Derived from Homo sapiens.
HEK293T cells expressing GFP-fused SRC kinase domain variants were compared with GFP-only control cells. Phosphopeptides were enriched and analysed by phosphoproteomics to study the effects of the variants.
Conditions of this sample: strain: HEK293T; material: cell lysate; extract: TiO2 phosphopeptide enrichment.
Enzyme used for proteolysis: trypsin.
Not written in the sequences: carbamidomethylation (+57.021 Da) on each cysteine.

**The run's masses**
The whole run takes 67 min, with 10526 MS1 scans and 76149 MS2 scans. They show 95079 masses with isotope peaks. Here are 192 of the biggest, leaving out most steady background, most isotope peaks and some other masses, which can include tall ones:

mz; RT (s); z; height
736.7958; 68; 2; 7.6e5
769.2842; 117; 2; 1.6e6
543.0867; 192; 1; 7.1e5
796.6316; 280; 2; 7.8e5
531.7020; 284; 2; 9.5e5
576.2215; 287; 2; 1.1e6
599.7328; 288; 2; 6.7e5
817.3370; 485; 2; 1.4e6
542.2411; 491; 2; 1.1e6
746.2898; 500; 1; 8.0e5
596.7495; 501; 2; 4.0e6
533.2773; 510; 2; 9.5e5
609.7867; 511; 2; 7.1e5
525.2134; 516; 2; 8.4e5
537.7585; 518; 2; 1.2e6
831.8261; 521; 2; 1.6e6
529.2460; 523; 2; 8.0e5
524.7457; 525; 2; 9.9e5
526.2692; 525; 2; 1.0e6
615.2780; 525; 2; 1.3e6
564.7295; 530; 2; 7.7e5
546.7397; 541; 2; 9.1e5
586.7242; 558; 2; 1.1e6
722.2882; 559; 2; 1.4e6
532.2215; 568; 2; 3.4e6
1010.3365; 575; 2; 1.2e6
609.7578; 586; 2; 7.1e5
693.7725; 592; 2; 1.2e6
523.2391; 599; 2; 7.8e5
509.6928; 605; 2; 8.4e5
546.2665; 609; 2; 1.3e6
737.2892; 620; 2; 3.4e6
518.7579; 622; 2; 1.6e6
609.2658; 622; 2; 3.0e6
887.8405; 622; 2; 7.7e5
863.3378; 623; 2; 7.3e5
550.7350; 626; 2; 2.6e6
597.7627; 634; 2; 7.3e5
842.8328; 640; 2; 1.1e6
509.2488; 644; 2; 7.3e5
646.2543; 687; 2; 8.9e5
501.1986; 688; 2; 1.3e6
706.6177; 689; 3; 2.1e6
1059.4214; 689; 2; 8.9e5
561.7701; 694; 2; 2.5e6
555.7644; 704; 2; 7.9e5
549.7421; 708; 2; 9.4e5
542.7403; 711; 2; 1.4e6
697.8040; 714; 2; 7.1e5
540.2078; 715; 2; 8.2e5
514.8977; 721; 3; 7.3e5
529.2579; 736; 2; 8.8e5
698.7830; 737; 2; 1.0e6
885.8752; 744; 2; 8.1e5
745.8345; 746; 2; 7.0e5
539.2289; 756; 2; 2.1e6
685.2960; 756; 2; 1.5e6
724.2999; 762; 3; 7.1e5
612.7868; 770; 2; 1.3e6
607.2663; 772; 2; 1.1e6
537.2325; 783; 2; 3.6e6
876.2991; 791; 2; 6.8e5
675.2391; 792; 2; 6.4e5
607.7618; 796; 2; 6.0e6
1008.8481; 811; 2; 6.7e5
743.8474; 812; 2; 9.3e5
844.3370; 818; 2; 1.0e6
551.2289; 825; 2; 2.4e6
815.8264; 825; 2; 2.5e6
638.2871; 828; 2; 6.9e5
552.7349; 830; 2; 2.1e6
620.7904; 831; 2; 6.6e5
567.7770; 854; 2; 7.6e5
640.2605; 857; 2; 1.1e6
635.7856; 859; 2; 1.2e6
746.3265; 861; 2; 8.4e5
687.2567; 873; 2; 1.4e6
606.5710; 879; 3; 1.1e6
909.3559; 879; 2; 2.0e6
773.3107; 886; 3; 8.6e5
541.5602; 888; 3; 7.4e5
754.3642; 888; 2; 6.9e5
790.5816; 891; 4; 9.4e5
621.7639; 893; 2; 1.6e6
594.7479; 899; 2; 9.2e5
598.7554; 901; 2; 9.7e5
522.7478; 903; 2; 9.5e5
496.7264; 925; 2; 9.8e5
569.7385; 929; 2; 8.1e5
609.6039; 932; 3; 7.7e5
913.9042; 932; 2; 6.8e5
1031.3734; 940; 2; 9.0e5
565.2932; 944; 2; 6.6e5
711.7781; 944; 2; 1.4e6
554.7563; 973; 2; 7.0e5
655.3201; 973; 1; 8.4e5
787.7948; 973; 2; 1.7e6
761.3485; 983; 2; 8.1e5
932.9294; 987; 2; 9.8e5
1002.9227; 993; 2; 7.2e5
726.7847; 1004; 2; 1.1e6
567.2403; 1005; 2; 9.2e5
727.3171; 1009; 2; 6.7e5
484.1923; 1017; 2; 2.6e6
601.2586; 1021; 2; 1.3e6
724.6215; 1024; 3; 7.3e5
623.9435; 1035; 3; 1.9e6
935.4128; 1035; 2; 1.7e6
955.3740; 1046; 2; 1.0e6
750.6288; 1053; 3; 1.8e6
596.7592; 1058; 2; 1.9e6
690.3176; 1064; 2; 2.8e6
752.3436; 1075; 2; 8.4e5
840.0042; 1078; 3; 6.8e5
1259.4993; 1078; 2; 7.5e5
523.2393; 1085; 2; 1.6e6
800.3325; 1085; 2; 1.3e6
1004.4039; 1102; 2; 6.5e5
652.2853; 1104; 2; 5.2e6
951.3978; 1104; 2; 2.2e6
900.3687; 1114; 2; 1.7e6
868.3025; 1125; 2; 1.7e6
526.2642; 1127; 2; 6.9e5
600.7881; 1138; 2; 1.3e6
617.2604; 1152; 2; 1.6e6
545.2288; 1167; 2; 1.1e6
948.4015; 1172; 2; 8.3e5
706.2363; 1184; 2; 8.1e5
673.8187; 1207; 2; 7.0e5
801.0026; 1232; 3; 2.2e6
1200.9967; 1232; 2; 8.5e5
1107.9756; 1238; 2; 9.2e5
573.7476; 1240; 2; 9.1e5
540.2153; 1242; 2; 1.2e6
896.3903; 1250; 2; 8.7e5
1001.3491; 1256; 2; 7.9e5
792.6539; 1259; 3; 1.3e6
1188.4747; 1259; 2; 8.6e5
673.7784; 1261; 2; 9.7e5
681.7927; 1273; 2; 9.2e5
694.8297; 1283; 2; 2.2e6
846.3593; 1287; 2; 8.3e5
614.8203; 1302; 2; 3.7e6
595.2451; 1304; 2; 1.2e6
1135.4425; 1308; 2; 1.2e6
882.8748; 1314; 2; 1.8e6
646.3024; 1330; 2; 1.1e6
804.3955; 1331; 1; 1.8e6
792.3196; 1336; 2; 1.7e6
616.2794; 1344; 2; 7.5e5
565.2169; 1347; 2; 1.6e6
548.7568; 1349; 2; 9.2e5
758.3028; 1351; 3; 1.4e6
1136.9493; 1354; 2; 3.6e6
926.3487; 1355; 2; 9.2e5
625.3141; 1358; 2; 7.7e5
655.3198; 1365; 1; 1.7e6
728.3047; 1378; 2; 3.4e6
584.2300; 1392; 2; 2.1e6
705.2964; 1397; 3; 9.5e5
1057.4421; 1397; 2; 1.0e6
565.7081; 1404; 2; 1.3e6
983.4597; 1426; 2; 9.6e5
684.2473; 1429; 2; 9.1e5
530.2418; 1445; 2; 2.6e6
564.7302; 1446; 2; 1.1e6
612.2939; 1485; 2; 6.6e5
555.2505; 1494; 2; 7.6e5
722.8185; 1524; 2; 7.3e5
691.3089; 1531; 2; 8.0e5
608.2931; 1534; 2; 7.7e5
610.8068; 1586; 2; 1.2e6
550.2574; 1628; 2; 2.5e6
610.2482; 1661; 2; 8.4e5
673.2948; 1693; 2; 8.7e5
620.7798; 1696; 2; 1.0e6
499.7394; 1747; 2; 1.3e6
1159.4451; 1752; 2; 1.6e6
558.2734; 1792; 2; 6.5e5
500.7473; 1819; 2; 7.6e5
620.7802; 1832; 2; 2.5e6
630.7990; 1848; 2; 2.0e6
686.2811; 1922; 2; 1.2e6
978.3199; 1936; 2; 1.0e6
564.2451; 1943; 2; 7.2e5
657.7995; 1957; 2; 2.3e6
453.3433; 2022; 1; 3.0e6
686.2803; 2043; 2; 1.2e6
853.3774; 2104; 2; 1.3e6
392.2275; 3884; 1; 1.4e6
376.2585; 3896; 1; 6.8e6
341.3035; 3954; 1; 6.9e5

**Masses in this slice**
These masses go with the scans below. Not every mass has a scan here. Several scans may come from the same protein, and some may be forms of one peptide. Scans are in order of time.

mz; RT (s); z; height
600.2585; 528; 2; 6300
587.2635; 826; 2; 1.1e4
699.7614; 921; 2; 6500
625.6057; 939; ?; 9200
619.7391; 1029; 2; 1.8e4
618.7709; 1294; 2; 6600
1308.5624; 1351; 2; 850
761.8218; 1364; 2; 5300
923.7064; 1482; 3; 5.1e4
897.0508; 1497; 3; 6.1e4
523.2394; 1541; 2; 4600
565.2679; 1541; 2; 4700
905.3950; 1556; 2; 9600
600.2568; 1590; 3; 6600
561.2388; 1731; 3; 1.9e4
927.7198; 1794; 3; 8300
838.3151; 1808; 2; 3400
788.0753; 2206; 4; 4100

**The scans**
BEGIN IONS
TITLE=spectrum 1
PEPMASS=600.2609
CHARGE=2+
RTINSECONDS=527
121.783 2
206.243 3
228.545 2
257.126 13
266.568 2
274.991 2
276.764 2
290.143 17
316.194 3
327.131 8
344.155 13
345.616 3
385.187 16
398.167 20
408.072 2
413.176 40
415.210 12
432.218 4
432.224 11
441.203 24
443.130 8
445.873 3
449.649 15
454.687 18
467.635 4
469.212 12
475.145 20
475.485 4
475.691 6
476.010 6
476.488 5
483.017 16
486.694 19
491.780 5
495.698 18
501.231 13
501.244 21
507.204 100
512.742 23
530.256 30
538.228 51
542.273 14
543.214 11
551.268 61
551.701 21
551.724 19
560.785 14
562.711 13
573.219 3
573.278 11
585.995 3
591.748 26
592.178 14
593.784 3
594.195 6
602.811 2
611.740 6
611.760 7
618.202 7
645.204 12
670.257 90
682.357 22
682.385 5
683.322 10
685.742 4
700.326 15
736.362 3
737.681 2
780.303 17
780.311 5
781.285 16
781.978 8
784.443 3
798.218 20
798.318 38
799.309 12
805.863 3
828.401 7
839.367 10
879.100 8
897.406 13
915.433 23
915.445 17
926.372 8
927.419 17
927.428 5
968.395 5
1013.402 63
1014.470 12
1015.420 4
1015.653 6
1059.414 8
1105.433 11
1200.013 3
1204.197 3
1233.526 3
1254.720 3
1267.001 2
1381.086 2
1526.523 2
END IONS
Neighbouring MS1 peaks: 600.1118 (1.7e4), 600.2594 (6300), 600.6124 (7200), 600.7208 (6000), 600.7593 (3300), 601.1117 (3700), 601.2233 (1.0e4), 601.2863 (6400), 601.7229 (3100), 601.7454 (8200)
Annotation:
257.126: int(QQ)
344.155: int(SQQ)
432.218: y3
454.687: y7-H2O^2+
501.244: y4-H3PO4
507.204: y8^2+
530.256: b5
551.268: p-H3PO4^2+
591.748: p-NH3^2+
670.257: y5
700.326: y6-H3PO4
780.303: y6-H2O
781.285: y6-NH3
798.318: y6
828.401: y7-H3PO4
915.433: y8-H3PO4
926.372: y7
927.419: b9-H3PO4
1013.402: y8
Interpretation: SVSQQAS[+79.9663]QER
Reliability: confident, 99%
Source protein: Phosphatidylinositide phosphatase SAC2 (INPP5F, Q9Y2H2)

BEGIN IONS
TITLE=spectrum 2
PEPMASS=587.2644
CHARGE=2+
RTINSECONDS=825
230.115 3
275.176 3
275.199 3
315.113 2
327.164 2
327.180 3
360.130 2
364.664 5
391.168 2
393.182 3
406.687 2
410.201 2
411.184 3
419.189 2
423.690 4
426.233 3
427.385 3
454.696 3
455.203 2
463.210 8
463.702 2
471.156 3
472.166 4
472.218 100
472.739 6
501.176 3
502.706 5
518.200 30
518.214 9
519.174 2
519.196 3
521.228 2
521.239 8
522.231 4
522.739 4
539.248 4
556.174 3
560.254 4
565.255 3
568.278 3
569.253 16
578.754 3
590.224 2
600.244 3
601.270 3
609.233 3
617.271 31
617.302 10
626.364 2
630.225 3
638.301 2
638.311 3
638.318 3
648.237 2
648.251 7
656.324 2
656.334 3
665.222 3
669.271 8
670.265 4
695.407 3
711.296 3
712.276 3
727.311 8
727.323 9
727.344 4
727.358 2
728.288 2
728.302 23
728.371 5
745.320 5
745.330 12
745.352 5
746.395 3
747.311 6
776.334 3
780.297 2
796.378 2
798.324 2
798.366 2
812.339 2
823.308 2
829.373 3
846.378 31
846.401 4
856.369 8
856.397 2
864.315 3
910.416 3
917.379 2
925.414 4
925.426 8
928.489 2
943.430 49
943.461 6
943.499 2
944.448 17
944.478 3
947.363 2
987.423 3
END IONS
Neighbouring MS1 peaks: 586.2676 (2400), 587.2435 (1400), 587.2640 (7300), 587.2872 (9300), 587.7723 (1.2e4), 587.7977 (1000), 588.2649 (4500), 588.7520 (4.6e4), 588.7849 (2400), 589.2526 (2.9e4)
Annotation:
230.115: int(TQ)
275.176: y2
411.184: b4-H2O
423.690: y6^2+
426.233: int(PTQV)
463.210: y7-H2O^2+
463.702: y7-NH3^2+
472.218: y7^2+
501.176: y3-NH3
518.200: y3
522.739: y8^2+
539.248: b5-H2O
578.754: p-NH3^2+
600.244: y4-NH3
617.271: y4
638.311: b6-H2O
656.324: b6
728.302: y5-NH3
745.330: y5
846.378: y6
925.414: y7-H2O
943.430: y7
Interpretation: ETPTQVY[+79.9663]QK
Reliability: confident, 99%
Source protein: Centrosomal protein of 170 kDa (CEP170, Q5SW79)

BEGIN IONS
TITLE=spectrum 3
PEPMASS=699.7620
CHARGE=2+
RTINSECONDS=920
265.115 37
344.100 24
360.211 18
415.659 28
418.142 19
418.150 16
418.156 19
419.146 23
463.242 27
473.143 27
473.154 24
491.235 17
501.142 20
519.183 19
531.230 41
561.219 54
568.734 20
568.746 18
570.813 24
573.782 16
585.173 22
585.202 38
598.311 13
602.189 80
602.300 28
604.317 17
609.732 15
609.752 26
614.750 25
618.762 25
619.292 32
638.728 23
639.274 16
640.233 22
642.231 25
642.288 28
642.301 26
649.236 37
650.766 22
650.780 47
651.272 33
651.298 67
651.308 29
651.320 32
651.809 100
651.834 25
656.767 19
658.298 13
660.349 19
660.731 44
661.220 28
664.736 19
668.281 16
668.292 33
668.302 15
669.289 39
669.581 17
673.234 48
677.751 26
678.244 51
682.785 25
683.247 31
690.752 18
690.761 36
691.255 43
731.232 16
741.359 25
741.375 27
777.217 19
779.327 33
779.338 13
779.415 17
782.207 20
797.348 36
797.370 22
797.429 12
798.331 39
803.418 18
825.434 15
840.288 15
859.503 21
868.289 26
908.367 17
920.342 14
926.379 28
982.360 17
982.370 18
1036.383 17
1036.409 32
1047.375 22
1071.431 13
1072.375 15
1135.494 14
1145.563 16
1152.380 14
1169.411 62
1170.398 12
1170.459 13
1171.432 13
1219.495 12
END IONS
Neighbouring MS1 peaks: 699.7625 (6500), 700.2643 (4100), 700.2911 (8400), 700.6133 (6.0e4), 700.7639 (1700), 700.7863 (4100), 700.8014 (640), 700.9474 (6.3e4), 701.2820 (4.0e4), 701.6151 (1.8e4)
Annotation:
418.150: y2
473.143: b3
501.142: int(QY[+79.9663]E)
531.230: y3
585.202: y7^2+
602.189: b4
640.233: y8-H2O^2+
649.236: y8^2+
650.766: p-H3PO4^2+
651.272: y4-NH3
668.292: y4
690.752: p-H2O^2+
691.255: p-NH3^2+
731.232: b5
779.327: y5-H2O
797.348: y5
868.289: b6
908.367: y6-H2O
926.379: y6
1152.380: y7-NH3
1169.411: y7
Interpretation: TQY[+79.9663]EEHIY[+79.9663]R
Reliability: confident, 99%
Source protein: Paired amphipathic helix protein Sin3a (SIN3A, Q96ST3)

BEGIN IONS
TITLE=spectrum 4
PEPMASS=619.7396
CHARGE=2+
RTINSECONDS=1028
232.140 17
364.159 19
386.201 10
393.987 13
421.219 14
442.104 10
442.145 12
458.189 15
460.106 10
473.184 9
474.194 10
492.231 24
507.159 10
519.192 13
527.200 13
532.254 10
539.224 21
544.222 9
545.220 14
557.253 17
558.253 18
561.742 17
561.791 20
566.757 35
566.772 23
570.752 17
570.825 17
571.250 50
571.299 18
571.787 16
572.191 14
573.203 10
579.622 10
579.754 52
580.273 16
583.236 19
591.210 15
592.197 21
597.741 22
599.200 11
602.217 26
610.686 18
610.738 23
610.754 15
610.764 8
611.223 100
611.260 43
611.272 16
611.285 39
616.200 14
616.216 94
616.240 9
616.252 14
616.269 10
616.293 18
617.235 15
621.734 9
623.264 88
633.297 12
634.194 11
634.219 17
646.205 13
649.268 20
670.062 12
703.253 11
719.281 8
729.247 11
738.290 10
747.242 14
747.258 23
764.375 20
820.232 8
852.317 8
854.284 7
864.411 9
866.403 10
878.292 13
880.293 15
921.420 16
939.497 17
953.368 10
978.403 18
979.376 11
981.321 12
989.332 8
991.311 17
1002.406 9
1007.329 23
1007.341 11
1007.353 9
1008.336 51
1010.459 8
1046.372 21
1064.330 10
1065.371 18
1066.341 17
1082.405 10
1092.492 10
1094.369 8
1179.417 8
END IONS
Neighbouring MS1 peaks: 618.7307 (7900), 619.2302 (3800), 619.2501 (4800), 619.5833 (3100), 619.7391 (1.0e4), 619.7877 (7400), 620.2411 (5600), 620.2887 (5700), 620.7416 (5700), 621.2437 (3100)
Annotation:
232.140: y2
473.184: a3
492.231: y4
507.159: int(DMME)
570.752: p-H3PO4^2+
610.738: p-H2O^2+
611.223: p-NH3^2+
616.216: b4
623.264: y5
729.247: b5-H2O
738.290: y6
747.258: b5
878.292: b6
981.321: y7
989.332: b7-H2O
1007.341: b7
Interpretation: RTY[+79.9663]DMMEGR
Reliability: confident, 98%
Source protein: Nuclear receptor corepressor 2 (NCOR2, Q9Y618)

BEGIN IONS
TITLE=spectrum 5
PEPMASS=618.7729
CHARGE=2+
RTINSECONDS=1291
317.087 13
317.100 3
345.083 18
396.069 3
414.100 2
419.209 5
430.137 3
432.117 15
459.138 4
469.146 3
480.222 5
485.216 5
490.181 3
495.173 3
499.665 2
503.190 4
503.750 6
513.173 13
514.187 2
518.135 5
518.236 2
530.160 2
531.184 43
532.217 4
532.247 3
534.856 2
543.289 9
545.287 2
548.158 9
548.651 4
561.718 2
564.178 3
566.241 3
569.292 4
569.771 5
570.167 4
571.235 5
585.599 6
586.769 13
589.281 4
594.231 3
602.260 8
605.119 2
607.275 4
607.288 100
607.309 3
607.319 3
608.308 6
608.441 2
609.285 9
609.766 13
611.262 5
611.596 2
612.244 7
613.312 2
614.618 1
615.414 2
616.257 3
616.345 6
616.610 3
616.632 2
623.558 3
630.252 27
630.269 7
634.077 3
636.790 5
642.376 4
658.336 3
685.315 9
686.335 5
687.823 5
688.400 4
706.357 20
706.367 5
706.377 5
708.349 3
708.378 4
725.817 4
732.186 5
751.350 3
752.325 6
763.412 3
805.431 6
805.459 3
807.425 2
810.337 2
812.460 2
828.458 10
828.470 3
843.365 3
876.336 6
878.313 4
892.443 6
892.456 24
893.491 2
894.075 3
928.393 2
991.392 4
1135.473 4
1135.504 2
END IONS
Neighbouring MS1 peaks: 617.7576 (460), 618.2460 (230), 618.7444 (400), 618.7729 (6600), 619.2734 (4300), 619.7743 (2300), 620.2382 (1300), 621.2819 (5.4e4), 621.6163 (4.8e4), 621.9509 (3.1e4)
Annotation:
317.087: a2
345.083: b2
430.137: int(Y[+79.9663]SV)
432.117: b3
503.190: a4
513.173: b4-H2O
531.184: b4
543.289: y5-CH4SO
586.769: p-CH4SO^2+
589.281: y5-H2O
602.260: a5
607.288: y5
609.766: p-H2O^2+
612.244: b5-H2O
630.252: b5
706.357: y6
805.431: y7
828.458: y8-CH4SO
892.456: y8
1135.473: y9
Interpretation: TY[+79.9663]SVVPM[+15.9949]TSR
Reliability: confident, 99%
Source protein: DNA-dependent protein kinase catalytic subunit (PRKDC, P78527)

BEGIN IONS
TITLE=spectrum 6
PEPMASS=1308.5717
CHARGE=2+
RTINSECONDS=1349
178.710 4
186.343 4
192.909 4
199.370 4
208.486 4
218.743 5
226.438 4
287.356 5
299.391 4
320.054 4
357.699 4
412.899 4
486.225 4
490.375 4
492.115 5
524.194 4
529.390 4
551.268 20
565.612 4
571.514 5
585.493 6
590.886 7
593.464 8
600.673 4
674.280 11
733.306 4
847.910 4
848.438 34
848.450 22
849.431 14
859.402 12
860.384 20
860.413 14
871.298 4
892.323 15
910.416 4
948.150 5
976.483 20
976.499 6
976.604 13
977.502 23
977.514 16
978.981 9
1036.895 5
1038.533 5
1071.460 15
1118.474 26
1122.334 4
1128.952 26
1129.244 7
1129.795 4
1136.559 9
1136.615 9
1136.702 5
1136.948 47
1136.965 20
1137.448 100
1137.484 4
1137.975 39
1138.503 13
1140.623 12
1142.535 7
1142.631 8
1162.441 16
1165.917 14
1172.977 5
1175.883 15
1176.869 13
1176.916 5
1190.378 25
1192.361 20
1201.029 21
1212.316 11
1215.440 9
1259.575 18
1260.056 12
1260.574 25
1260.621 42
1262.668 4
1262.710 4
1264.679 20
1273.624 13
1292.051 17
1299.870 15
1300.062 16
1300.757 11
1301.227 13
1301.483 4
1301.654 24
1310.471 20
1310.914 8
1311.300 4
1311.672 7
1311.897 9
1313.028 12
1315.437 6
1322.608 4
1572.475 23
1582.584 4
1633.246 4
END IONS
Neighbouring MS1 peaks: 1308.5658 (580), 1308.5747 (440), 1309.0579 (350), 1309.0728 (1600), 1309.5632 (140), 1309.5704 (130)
Annotation:
551.268: y5
848.438: y8
976.499: y9
1215.440: b12
1259.575: p-H3PO4^2+
1300.062: p-NH3^2+
Interpretation: DTSATSQSVNGS[+79.9663]PQAEQPSLESTSK
Reliability: tentative, 40%
Other contenders: DTSATSQS[+79.9663]VNGSPQAEQPSLESTSK (doubtful, 5%); something else (tentative, 55%)
Same sequence; the site is what is uncertain.
Source protein: Zinc finger C3HC-type protein 1 (ZC3HC1, Q86WB0), if the peptide is right

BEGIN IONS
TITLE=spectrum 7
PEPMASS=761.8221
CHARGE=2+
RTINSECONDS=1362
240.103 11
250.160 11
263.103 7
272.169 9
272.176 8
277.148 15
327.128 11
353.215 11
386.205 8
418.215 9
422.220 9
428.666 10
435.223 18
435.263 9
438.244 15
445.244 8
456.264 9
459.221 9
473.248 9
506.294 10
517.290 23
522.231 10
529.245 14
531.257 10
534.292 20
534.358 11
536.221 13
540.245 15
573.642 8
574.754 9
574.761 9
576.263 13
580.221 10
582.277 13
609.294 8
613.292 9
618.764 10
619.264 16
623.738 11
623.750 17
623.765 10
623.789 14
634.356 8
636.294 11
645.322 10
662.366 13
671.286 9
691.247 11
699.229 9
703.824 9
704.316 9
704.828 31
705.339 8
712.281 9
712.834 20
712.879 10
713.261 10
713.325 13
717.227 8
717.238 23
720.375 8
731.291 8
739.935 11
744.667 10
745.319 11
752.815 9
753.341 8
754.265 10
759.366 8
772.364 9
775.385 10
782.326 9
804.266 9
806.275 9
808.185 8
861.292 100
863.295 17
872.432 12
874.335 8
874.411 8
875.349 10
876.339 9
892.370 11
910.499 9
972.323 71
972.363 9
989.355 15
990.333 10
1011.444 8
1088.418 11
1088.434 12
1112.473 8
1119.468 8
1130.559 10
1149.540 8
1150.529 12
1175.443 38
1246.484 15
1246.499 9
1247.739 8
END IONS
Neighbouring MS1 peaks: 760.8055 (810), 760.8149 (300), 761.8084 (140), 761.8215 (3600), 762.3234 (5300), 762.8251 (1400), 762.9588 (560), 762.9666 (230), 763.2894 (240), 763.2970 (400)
Annotation:
272.169: y2
386.205: int(ASVQ)
435.223: b4
438.244: y4-H3PO4
506.294: a5
534.292: b5
536.221: y4
574.761: y11-H3PO4^2+
619.264: y5-H3PO4
623.750: y11^2+
645.322: b6-NH3
671.286: y12-H2O^2+
699.229: y5-H2O
712.834: p-H3PO4^2+
717.238: y5
752.815: p-H2O^2+
804.266: y6
861.292: y7
972.323: y8-NH3
989.355: y8
1088.418: y9
1175.443: y10
1246.484: y11
Interpretation: YIASVQGST[+79.9663]PS[+79.9663]PR
Reliability: confident, 98%
Source protein: E3 SUMO-protein ligase RanBP2 (RANBP2, P49792)

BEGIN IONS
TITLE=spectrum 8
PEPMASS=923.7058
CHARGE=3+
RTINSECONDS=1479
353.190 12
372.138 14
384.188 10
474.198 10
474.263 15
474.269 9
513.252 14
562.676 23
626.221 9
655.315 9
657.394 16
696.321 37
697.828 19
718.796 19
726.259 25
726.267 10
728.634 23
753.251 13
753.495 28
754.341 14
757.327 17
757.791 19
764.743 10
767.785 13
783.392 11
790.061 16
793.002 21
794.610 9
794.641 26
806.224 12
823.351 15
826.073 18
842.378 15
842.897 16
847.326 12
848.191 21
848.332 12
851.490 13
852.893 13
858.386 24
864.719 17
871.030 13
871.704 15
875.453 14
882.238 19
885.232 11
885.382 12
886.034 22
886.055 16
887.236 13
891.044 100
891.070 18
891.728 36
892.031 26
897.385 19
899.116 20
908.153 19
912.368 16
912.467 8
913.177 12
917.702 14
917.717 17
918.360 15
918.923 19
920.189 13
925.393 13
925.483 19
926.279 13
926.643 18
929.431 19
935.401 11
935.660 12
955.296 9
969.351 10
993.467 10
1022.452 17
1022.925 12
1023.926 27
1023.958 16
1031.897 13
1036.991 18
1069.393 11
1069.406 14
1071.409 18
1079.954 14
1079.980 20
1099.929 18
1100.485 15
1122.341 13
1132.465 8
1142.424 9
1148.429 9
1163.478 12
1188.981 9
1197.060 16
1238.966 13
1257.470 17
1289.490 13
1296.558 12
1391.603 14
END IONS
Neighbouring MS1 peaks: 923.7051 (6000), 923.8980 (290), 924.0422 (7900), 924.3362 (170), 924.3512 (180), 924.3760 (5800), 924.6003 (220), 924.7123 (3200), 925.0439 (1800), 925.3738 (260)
Annotation:
474.269: y4
513.252: b4-H3PO4
696.321: y12^2+
718.796: b12-H3PO4^2+
726.259: b5
767.785: b12^2+
842.897: y15-H2O^2+
891.044: p-H3PO4^3+
912.368: y8
917.702: p-H2O^3+
935.401: y16^2+
969.351: b8-H3PO4
1071.409: y19-NH3^2+
1079.954: y19^2+
1148.429: b19^2+
1238.966: b21-NH3^2+
1289.490: b22-NH3^2+
Interpretation: TRS[+79.9663]WDSSS[+79.9663]PVDRPEPEAAS[+79.9663]PTTR
Reliability: doubtful, 35%
Other contenders: T[+79.9663]RSWDSSS[+79.9663]PVDRPEPEAAS[+79.9663]PTTR (doubtful, 10%); something else (tentative, 55%)
Same sequence; the site is what is uncertain.
Source protein: Zinc finger C3HC-type protein 1 (ZC3HC1, Q86WB0), if the peptide is right

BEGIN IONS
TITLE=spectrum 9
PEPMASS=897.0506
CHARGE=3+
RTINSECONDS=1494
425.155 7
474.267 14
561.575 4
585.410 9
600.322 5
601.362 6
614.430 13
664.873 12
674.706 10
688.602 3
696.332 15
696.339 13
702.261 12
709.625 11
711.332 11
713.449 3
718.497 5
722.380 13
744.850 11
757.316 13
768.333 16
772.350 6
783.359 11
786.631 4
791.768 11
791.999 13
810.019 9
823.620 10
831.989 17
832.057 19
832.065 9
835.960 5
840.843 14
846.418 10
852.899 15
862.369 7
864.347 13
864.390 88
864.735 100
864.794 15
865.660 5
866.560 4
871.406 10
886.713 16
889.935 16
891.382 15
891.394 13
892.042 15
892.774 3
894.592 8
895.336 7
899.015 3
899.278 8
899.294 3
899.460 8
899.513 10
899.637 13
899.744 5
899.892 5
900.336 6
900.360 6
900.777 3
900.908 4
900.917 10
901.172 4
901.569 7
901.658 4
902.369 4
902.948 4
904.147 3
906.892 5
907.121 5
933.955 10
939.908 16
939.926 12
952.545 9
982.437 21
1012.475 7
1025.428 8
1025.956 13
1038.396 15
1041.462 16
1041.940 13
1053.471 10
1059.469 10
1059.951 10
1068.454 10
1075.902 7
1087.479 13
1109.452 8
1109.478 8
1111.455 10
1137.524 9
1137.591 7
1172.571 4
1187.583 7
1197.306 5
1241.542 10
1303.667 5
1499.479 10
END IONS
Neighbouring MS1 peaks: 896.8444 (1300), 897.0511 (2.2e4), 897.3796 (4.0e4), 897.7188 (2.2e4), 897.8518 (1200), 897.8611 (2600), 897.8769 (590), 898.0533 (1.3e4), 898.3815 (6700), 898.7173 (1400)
Annotation:
425.155: b3
474.267: y4
696.332: y12^2+
840.843: b14^2+
846.418: y16-H3PO4^2+
864.390: p-H3PO4^3+
889.935: y17-H3PO4^2+
891.382: p-NH3^3+
900.336: b7
982.437: y18^2+
1059.469: b19-H3PO4^2+
Interpretation: TRS[+79.9663]WDSSSPVDRPEPEAAS[+79.9663]PTTR
Reliability: leaning, 65%
Other contenders: T[+79.9663]RSWDSSSPVDRPEPEAAS[+79.9663]PTTR (doubtful, 20%); something else (doubtful, 15%)
Same sequence; the site is what is uncertain.
Source protein: Zinc finger C3HC-type protein 1 (ZC3HC1, Q86WB0)

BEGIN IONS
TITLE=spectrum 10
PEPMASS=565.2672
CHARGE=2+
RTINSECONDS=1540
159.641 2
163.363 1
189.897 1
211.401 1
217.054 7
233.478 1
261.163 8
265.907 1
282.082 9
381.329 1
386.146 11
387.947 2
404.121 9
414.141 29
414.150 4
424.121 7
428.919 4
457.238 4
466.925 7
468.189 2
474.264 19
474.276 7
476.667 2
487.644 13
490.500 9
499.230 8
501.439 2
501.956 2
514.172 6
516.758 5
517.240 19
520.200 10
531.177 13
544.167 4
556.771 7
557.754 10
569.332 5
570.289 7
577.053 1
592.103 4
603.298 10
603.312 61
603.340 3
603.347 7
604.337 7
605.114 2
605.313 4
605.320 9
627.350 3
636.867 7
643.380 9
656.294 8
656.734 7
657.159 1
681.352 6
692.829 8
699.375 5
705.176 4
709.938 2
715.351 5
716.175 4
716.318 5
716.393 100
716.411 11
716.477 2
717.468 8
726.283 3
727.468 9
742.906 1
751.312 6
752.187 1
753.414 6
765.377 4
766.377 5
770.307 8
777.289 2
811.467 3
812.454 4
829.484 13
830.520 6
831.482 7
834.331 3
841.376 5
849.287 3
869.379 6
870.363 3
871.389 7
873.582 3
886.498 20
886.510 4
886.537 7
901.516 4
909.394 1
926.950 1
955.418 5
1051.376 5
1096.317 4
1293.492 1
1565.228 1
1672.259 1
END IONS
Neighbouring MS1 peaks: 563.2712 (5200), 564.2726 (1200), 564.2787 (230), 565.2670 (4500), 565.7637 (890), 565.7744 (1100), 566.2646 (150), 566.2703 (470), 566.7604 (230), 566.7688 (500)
Annotation:
386.146: a3
414.141: b3
457.238: y4-NH3
474.264: y4
603.312: y5
699.375: y6-NH3
716.393: y6
770.307: b6
811.467: y7-H2O
812.454: y7-NH3
829.484: y7
869.379: b7
886.498: y8
Interpretation: Y[+79.9663]GIIENVNK
Reliability: confident, 99%
Source protein: Meiosis-specific coiled-coil domain-containing protein MEIOC (MEIOC, A2RUB1)

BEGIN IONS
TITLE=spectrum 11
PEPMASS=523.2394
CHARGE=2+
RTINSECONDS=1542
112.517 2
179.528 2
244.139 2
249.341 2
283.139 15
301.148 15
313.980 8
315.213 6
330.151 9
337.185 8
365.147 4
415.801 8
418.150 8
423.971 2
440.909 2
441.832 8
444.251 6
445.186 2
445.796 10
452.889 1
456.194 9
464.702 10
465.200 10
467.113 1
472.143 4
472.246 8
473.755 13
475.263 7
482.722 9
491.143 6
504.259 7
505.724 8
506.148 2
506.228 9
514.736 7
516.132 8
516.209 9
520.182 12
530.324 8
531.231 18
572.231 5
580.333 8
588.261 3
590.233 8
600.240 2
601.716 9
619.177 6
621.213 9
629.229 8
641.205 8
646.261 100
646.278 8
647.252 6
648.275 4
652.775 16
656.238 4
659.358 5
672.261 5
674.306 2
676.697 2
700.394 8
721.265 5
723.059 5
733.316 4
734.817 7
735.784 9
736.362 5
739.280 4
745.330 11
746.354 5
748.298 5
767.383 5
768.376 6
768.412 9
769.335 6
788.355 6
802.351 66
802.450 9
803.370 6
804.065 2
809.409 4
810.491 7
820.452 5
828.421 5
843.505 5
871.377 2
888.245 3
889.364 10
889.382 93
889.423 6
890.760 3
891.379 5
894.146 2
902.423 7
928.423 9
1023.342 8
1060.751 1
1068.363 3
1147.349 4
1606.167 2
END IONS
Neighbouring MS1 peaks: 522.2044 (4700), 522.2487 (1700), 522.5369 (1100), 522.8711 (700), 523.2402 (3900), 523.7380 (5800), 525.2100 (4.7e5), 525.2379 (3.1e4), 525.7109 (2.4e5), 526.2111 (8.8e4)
Annotation:
283.139: b4-H2O
301.148: b4
418.150: y2
514.736: p-NH3^2+
531.231: y3
629.229: y4-NH3
646.261: y4
745.330: y5
802.351: y6
889.382: y7
Interpretation: GVSGVDLY[+79.9663]R
Reliability: confident, 99%
Source protein: Nuclear receptor corepressor 2 (NCOR2, Q9Y618)

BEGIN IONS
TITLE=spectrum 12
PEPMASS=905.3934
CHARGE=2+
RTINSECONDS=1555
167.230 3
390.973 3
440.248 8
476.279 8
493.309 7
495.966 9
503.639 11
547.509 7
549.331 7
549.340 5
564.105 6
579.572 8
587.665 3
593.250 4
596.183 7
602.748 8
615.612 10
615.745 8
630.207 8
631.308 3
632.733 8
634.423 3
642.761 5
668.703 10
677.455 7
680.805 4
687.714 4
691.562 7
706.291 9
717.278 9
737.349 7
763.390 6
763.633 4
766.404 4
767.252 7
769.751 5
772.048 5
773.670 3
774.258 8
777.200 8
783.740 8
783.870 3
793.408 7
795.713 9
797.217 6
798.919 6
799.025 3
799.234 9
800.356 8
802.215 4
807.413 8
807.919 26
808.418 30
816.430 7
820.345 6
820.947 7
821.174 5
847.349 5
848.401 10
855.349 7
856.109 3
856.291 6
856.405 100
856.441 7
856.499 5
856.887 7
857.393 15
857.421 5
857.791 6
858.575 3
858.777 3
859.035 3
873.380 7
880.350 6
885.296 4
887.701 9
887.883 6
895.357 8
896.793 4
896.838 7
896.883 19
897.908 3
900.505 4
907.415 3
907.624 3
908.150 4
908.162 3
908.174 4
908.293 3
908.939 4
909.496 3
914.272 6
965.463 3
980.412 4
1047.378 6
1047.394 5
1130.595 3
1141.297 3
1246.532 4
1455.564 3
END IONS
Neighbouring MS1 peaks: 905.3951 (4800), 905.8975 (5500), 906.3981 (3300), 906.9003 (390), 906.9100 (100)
Annotation:
476.279: y4
631.308: y12-H3PO4^2+
763.390: y7
820.345: y14^2+
856.405: p-H3PO4^2+
896.883: p-NH3^2+
965.463: y9
1047.394: b9
Interpretation: LGS[+79.9663]LS[+79.9663]ARSDSEATISR
Reliability: leaning, 70%
Other contenders: LGS[+79.9663]LSARS[+79.9663]DSEATISR (doubtful, 15%); LGSLS[+79.9663]ARS[+79.9663]DSEATISR (doubtful, 5%)
Same sequence; the site is what is uncertain.
Source protein: Centrosomal protein of 170 kDa (CEP170, Q5SW79)

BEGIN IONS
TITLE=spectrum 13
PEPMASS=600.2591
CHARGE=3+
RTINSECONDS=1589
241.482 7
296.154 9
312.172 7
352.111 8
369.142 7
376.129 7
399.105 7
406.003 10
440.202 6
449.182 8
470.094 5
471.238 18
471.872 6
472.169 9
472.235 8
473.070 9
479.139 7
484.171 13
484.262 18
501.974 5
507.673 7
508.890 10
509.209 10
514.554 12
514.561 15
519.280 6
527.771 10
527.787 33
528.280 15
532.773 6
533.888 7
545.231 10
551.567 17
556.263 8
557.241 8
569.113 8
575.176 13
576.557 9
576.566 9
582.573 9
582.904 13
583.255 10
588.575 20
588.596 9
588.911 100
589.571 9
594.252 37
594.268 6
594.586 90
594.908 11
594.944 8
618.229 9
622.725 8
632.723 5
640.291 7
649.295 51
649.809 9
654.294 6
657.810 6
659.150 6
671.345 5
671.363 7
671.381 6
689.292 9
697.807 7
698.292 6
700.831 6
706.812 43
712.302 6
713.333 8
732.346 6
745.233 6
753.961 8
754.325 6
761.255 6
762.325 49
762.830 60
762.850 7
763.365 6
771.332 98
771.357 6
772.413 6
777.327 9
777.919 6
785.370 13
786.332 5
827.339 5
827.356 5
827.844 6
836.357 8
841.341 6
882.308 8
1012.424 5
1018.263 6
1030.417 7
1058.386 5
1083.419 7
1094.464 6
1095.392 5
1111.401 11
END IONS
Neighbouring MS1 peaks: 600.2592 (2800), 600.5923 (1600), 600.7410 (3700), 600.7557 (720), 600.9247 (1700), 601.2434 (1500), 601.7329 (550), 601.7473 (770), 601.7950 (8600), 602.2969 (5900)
Annotation:
369.142: b3-H2O
471.238: y7^2+
484.171: b4-H2O
484.262: y4
514.554: y11^3+
527.787: y8^2+
557.241: y12^3+
594.252: p-H2O^3+
594.586: p-NH3^3+
640.291: y9-H2O^2+
649.295: y9^2+
697.807: y10-H2O^2+
698.292: y10-NH3^2+
706.812: y10^2+
762.325: y11-H2O^2+
762.830: y11-H2O^2+ isotope
771.332: y11^2+
785.370: y6
1111.401: b8-H2O
Interpretation: EQEDY[+79.9663]IRDWTAHR
Reliability: confident, 99%
Source protein: Centrosomal protein of 170 kDa (CEP170, Q5SW79) (or a close relative)

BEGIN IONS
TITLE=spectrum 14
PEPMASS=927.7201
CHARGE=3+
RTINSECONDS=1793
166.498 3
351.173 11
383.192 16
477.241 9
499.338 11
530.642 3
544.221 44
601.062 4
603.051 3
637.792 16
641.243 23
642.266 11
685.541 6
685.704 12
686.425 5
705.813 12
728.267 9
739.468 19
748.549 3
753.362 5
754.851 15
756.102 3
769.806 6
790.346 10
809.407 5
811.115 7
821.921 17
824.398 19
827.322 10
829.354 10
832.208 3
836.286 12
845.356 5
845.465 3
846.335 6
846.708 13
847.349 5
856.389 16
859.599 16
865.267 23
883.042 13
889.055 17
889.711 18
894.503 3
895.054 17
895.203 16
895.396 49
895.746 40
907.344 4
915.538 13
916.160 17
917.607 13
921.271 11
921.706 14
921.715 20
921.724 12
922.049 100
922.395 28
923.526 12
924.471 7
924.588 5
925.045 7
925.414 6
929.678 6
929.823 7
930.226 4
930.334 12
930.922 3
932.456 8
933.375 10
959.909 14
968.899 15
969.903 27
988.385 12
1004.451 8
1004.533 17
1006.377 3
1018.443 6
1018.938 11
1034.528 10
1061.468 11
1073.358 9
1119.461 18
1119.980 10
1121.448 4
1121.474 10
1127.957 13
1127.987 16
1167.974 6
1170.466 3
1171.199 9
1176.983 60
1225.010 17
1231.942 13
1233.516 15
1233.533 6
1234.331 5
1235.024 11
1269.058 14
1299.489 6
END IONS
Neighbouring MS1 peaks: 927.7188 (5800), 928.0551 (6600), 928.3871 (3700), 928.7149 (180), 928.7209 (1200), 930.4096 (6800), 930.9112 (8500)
Annotation:
499.338: y4
544.221: b5
641.243: b6-H2O
728.267: b7-H2O
753.362: y6
754.851: y13^2+
824.398: y7
829.354: y14-H2O^2+
845.356: b8
895.054: p-H3PO4^3+
921.715: p-H2O^3+
922.049: p-NH3^3+
959.909: y17-H2O^2+
968.899: y17^2+
1018.443: y18^2+
1018.938: y18^2+ isotope
1034.528: y9
1119.461: y20^2+
1127.987: y21-H3PO4^2+
1167.974: y21-H2O^2+
1176.983: y21^2+
1225.010: y22-NH3^2+
1233.516: y22^2+
1269.058: y23^2+
Interpretation: EDALDDSVSSSS[+79.9663]VHAS[+79.9663]PLASS[+79.9663]PVRK
Reliability: doubtful, 15%
Other contenders: EDALDDSVS[+79.9663]SSSVHAS[+79.9663]PLASS[+79.9663]PVRK (doubtful, 10%); EDALDDSVSS[+79.9663]SSVHAS[+79.9663]PLASS[+79.9663]PVRK (doubtful, 5%); EDALDDSVSSS[+79.9663]SVHAS[+79.9663]PLASS[+79.9663]PVRK (doubtful, 5%); something else (leaning, 65%)
Same sequence; the site is what is uncertain.
Source protein: E3 SUMO-protein ligase RanBP2 (RANBP2, P49792) (or a close relative), if the peptide is right

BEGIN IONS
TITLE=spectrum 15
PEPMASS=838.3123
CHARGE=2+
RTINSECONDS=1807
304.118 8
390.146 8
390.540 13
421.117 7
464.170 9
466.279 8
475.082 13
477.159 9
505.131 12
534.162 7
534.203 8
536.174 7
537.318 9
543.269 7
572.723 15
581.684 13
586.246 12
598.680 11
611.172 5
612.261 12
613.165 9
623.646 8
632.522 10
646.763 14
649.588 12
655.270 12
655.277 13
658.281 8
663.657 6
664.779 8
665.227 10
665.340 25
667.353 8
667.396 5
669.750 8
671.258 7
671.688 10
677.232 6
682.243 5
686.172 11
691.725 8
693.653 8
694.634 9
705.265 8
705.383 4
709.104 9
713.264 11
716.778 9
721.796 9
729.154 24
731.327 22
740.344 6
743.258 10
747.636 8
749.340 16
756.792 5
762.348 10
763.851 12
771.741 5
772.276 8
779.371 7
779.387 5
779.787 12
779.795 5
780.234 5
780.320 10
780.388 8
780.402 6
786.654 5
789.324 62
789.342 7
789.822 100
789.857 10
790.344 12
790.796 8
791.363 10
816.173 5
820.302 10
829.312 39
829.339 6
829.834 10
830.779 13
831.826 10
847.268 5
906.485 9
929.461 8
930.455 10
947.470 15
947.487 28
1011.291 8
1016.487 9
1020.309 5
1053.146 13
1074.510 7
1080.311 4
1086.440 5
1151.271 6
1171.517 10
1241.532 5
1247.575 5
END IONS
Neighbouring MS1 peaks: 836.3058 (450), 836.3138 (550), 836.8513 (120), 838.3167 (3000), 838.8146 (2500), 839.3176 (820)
Annotation:
464.170: b5-H3PO4
505.131: b4
586.246: y10^2+
665.340: y5
669.750: y11^2+
691.725: b12^2+
713.264: y12^2+
729.154: b6
756.792: y13^2+
762.348: y6-NH3
779.387: y6
789.324: p-H3PO4^2+
789.822: p-H3PO4^2+ isotope
829.312: p-H2O^2+
929.461: y8-H2O
930.455: y8-NH3
947.470: y8
1011.291: b9
1016.487: y9-H3PO4
1080.311: b10-H2O
1171.517: y10
Interpretation: YSSS[+79.9663]GS[+79.9663]PANSFHFK
Reliability: leaning, 70%
Other contenders: Y[+79.9663]SSSGS[+79.9663]PANSFHFK (doubtful, 10%); YSS[+79.9663]SGS[+79.9663]PANSFHFK (doubtful, 10%); YS[+79.9663]SSGS[+79.9663]PANSFHFK (doubtful, 5%)
Same sequence; the site is what is uncertain.
Source protein: Eukaryotic elongation factor 2 kinase (EEF2K, O00418)

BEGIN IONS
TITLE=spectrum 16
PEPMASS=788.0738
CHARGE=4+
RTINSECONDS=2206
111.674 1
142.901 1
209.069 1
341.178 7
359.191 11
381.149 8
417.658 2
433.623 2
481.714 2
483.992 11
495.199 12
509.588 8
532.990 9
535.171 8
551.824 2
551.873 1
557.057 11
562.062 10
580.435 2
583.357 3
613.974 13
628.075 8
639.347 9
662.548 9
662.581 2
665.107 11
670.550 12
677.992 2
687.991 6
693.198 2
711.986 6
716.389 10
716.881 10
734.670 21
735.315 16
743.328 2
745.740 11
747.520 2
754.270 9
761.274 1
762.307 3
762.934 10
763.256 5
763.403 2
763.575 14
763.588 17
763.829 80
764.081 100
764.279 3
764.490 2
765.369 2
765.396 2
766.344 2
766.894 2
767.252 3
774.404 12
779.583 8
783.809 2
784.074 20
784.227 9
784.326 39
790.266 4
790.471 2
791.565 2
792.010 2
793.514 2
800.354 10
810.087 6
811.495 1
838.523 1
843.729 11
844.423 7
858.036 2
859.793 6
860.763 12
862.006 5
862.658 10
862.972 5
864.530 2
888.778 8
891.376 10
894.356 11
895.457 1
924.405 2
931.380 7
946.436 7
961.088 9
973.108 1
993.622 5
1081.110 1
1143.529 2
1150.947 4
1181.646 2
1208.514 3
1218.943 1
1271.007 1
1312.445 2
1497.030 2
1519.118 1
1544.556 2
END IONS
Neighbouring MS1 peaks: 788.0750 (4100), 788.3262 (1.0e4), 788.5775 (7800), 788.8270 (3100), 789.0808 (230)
Annotation:
341.178: y3-H2O
359.191: y3
381.149: b3
535.171: b15^3+
639.347: y11^2+
670.550: b19^3+
716.389: y13^2+
763.575: p-H3PO4^4+
765.396: y14-NH3^2+
783.809: p-NH3^4+
864.530: y8
946.436: y17^2+
Interpretation: NHETDGGS[+79.9663]AHGDDDDDGPHFEPVVPLPDK
Reliability: leaning, 65%
Other contenders: NHET[+79.9663]DGGSAHGDDDDDGPHFEPVVPLPDK (doubtful, 25%)
Same sequence; the site is what is uncertain.
Source protein: E3 SUMO-protein ligase RanBP2 (RANBP2, P49792)

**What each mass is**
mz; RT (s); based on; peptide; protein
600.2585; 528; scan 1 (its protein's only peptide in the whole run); SVSQQAS[+79.9663]QER; INPP5F (rests on one peptide)
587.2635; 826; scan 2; ETPTQVY[+79.9663]QK; CEP170
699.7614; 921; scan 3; TQY[+79.9663]EEHIY[+79.9663]R; SIN3A
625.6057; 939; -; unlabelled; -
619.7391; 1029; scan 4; RTY[+79.9663]DMMEGR; NCOR2
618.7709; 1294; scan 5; TY[+79.9663]SVVPM[+15.9949]TSR; PRKDC
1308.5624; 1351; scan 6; DTSATSQSVNGS[+79.9663]PQAEQPSLESTSK (only a guess); ZC3HC1, if the peptide is right
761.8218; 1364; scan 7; YIASVQGST[+79.9663]PS[+79.9663]PR; RANBP2
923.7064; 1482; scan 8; TRS[+79.9663]WDSSS[+79.9663]PVDRPEPEAAS[+79.9663]PTTR (only a guess); ZC3HC1, if the peptide is right
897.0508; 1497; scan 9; TRS[+79.9663]WDSSSPVDRPEPEAAS[+79.9663]PTTR (site uncertain); ZC3HC1
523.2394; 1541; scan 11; GVSGVDLY[+79.9663]R; NCOR2
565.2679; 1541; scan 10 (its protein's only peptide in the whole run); Y[+79.9663]GIIENVNK; MEIOC (rests on one peptide)
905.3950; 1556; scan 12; LGS[+79.9663]LS[+79.9663]ARSDSEATISR (site uncertain); CEP170
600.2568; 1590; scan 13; EQEDY[+79.9663]IRDWTAHR; CEP170 (or a close relative)
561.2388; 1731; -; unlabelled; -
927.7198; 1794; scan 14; EDALDDSVSSSS[+79.9663]VHAS[+79.9663]PLASS[+79.9663]PVRK (only a guess); RANBP2 (or a close relative), if the peptide is right
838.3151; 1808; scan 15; YSSS[+79.9663]GS[+79.9663]PANSFHFK (site uncertain); EEF2K
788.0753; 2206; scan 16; NHETDGGS[+79.9663]AHGDDDDDGPHFEPVVPLPDK (site uncertain); RANBP2

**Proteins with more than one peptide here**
- Scans 2, 12 and 13: 3 peptides of Centrosomal protein of 170 kDa (CEP170, Q5SW79). These scans cover residues 681-689, 1158-1173 and 1287-1299 of its 1584 residues. 1 of the peptides could also come from a close relative.
- Scans 4 and 11: 2 peptides of Nuclear receptor corepressor 2 (NCOR2, Q9Y618). These scans cover residues 1309-1317 and 1617-1625 of its 2514 residues.
- Scans 7 and 16: 2 peptides of E3 SUMO-protein ligase RanBP2 (RANBP2, P49792). These scans cover residues 11-23 and 1153-1181 of its 3224 residues. Scan 14 may belong here too.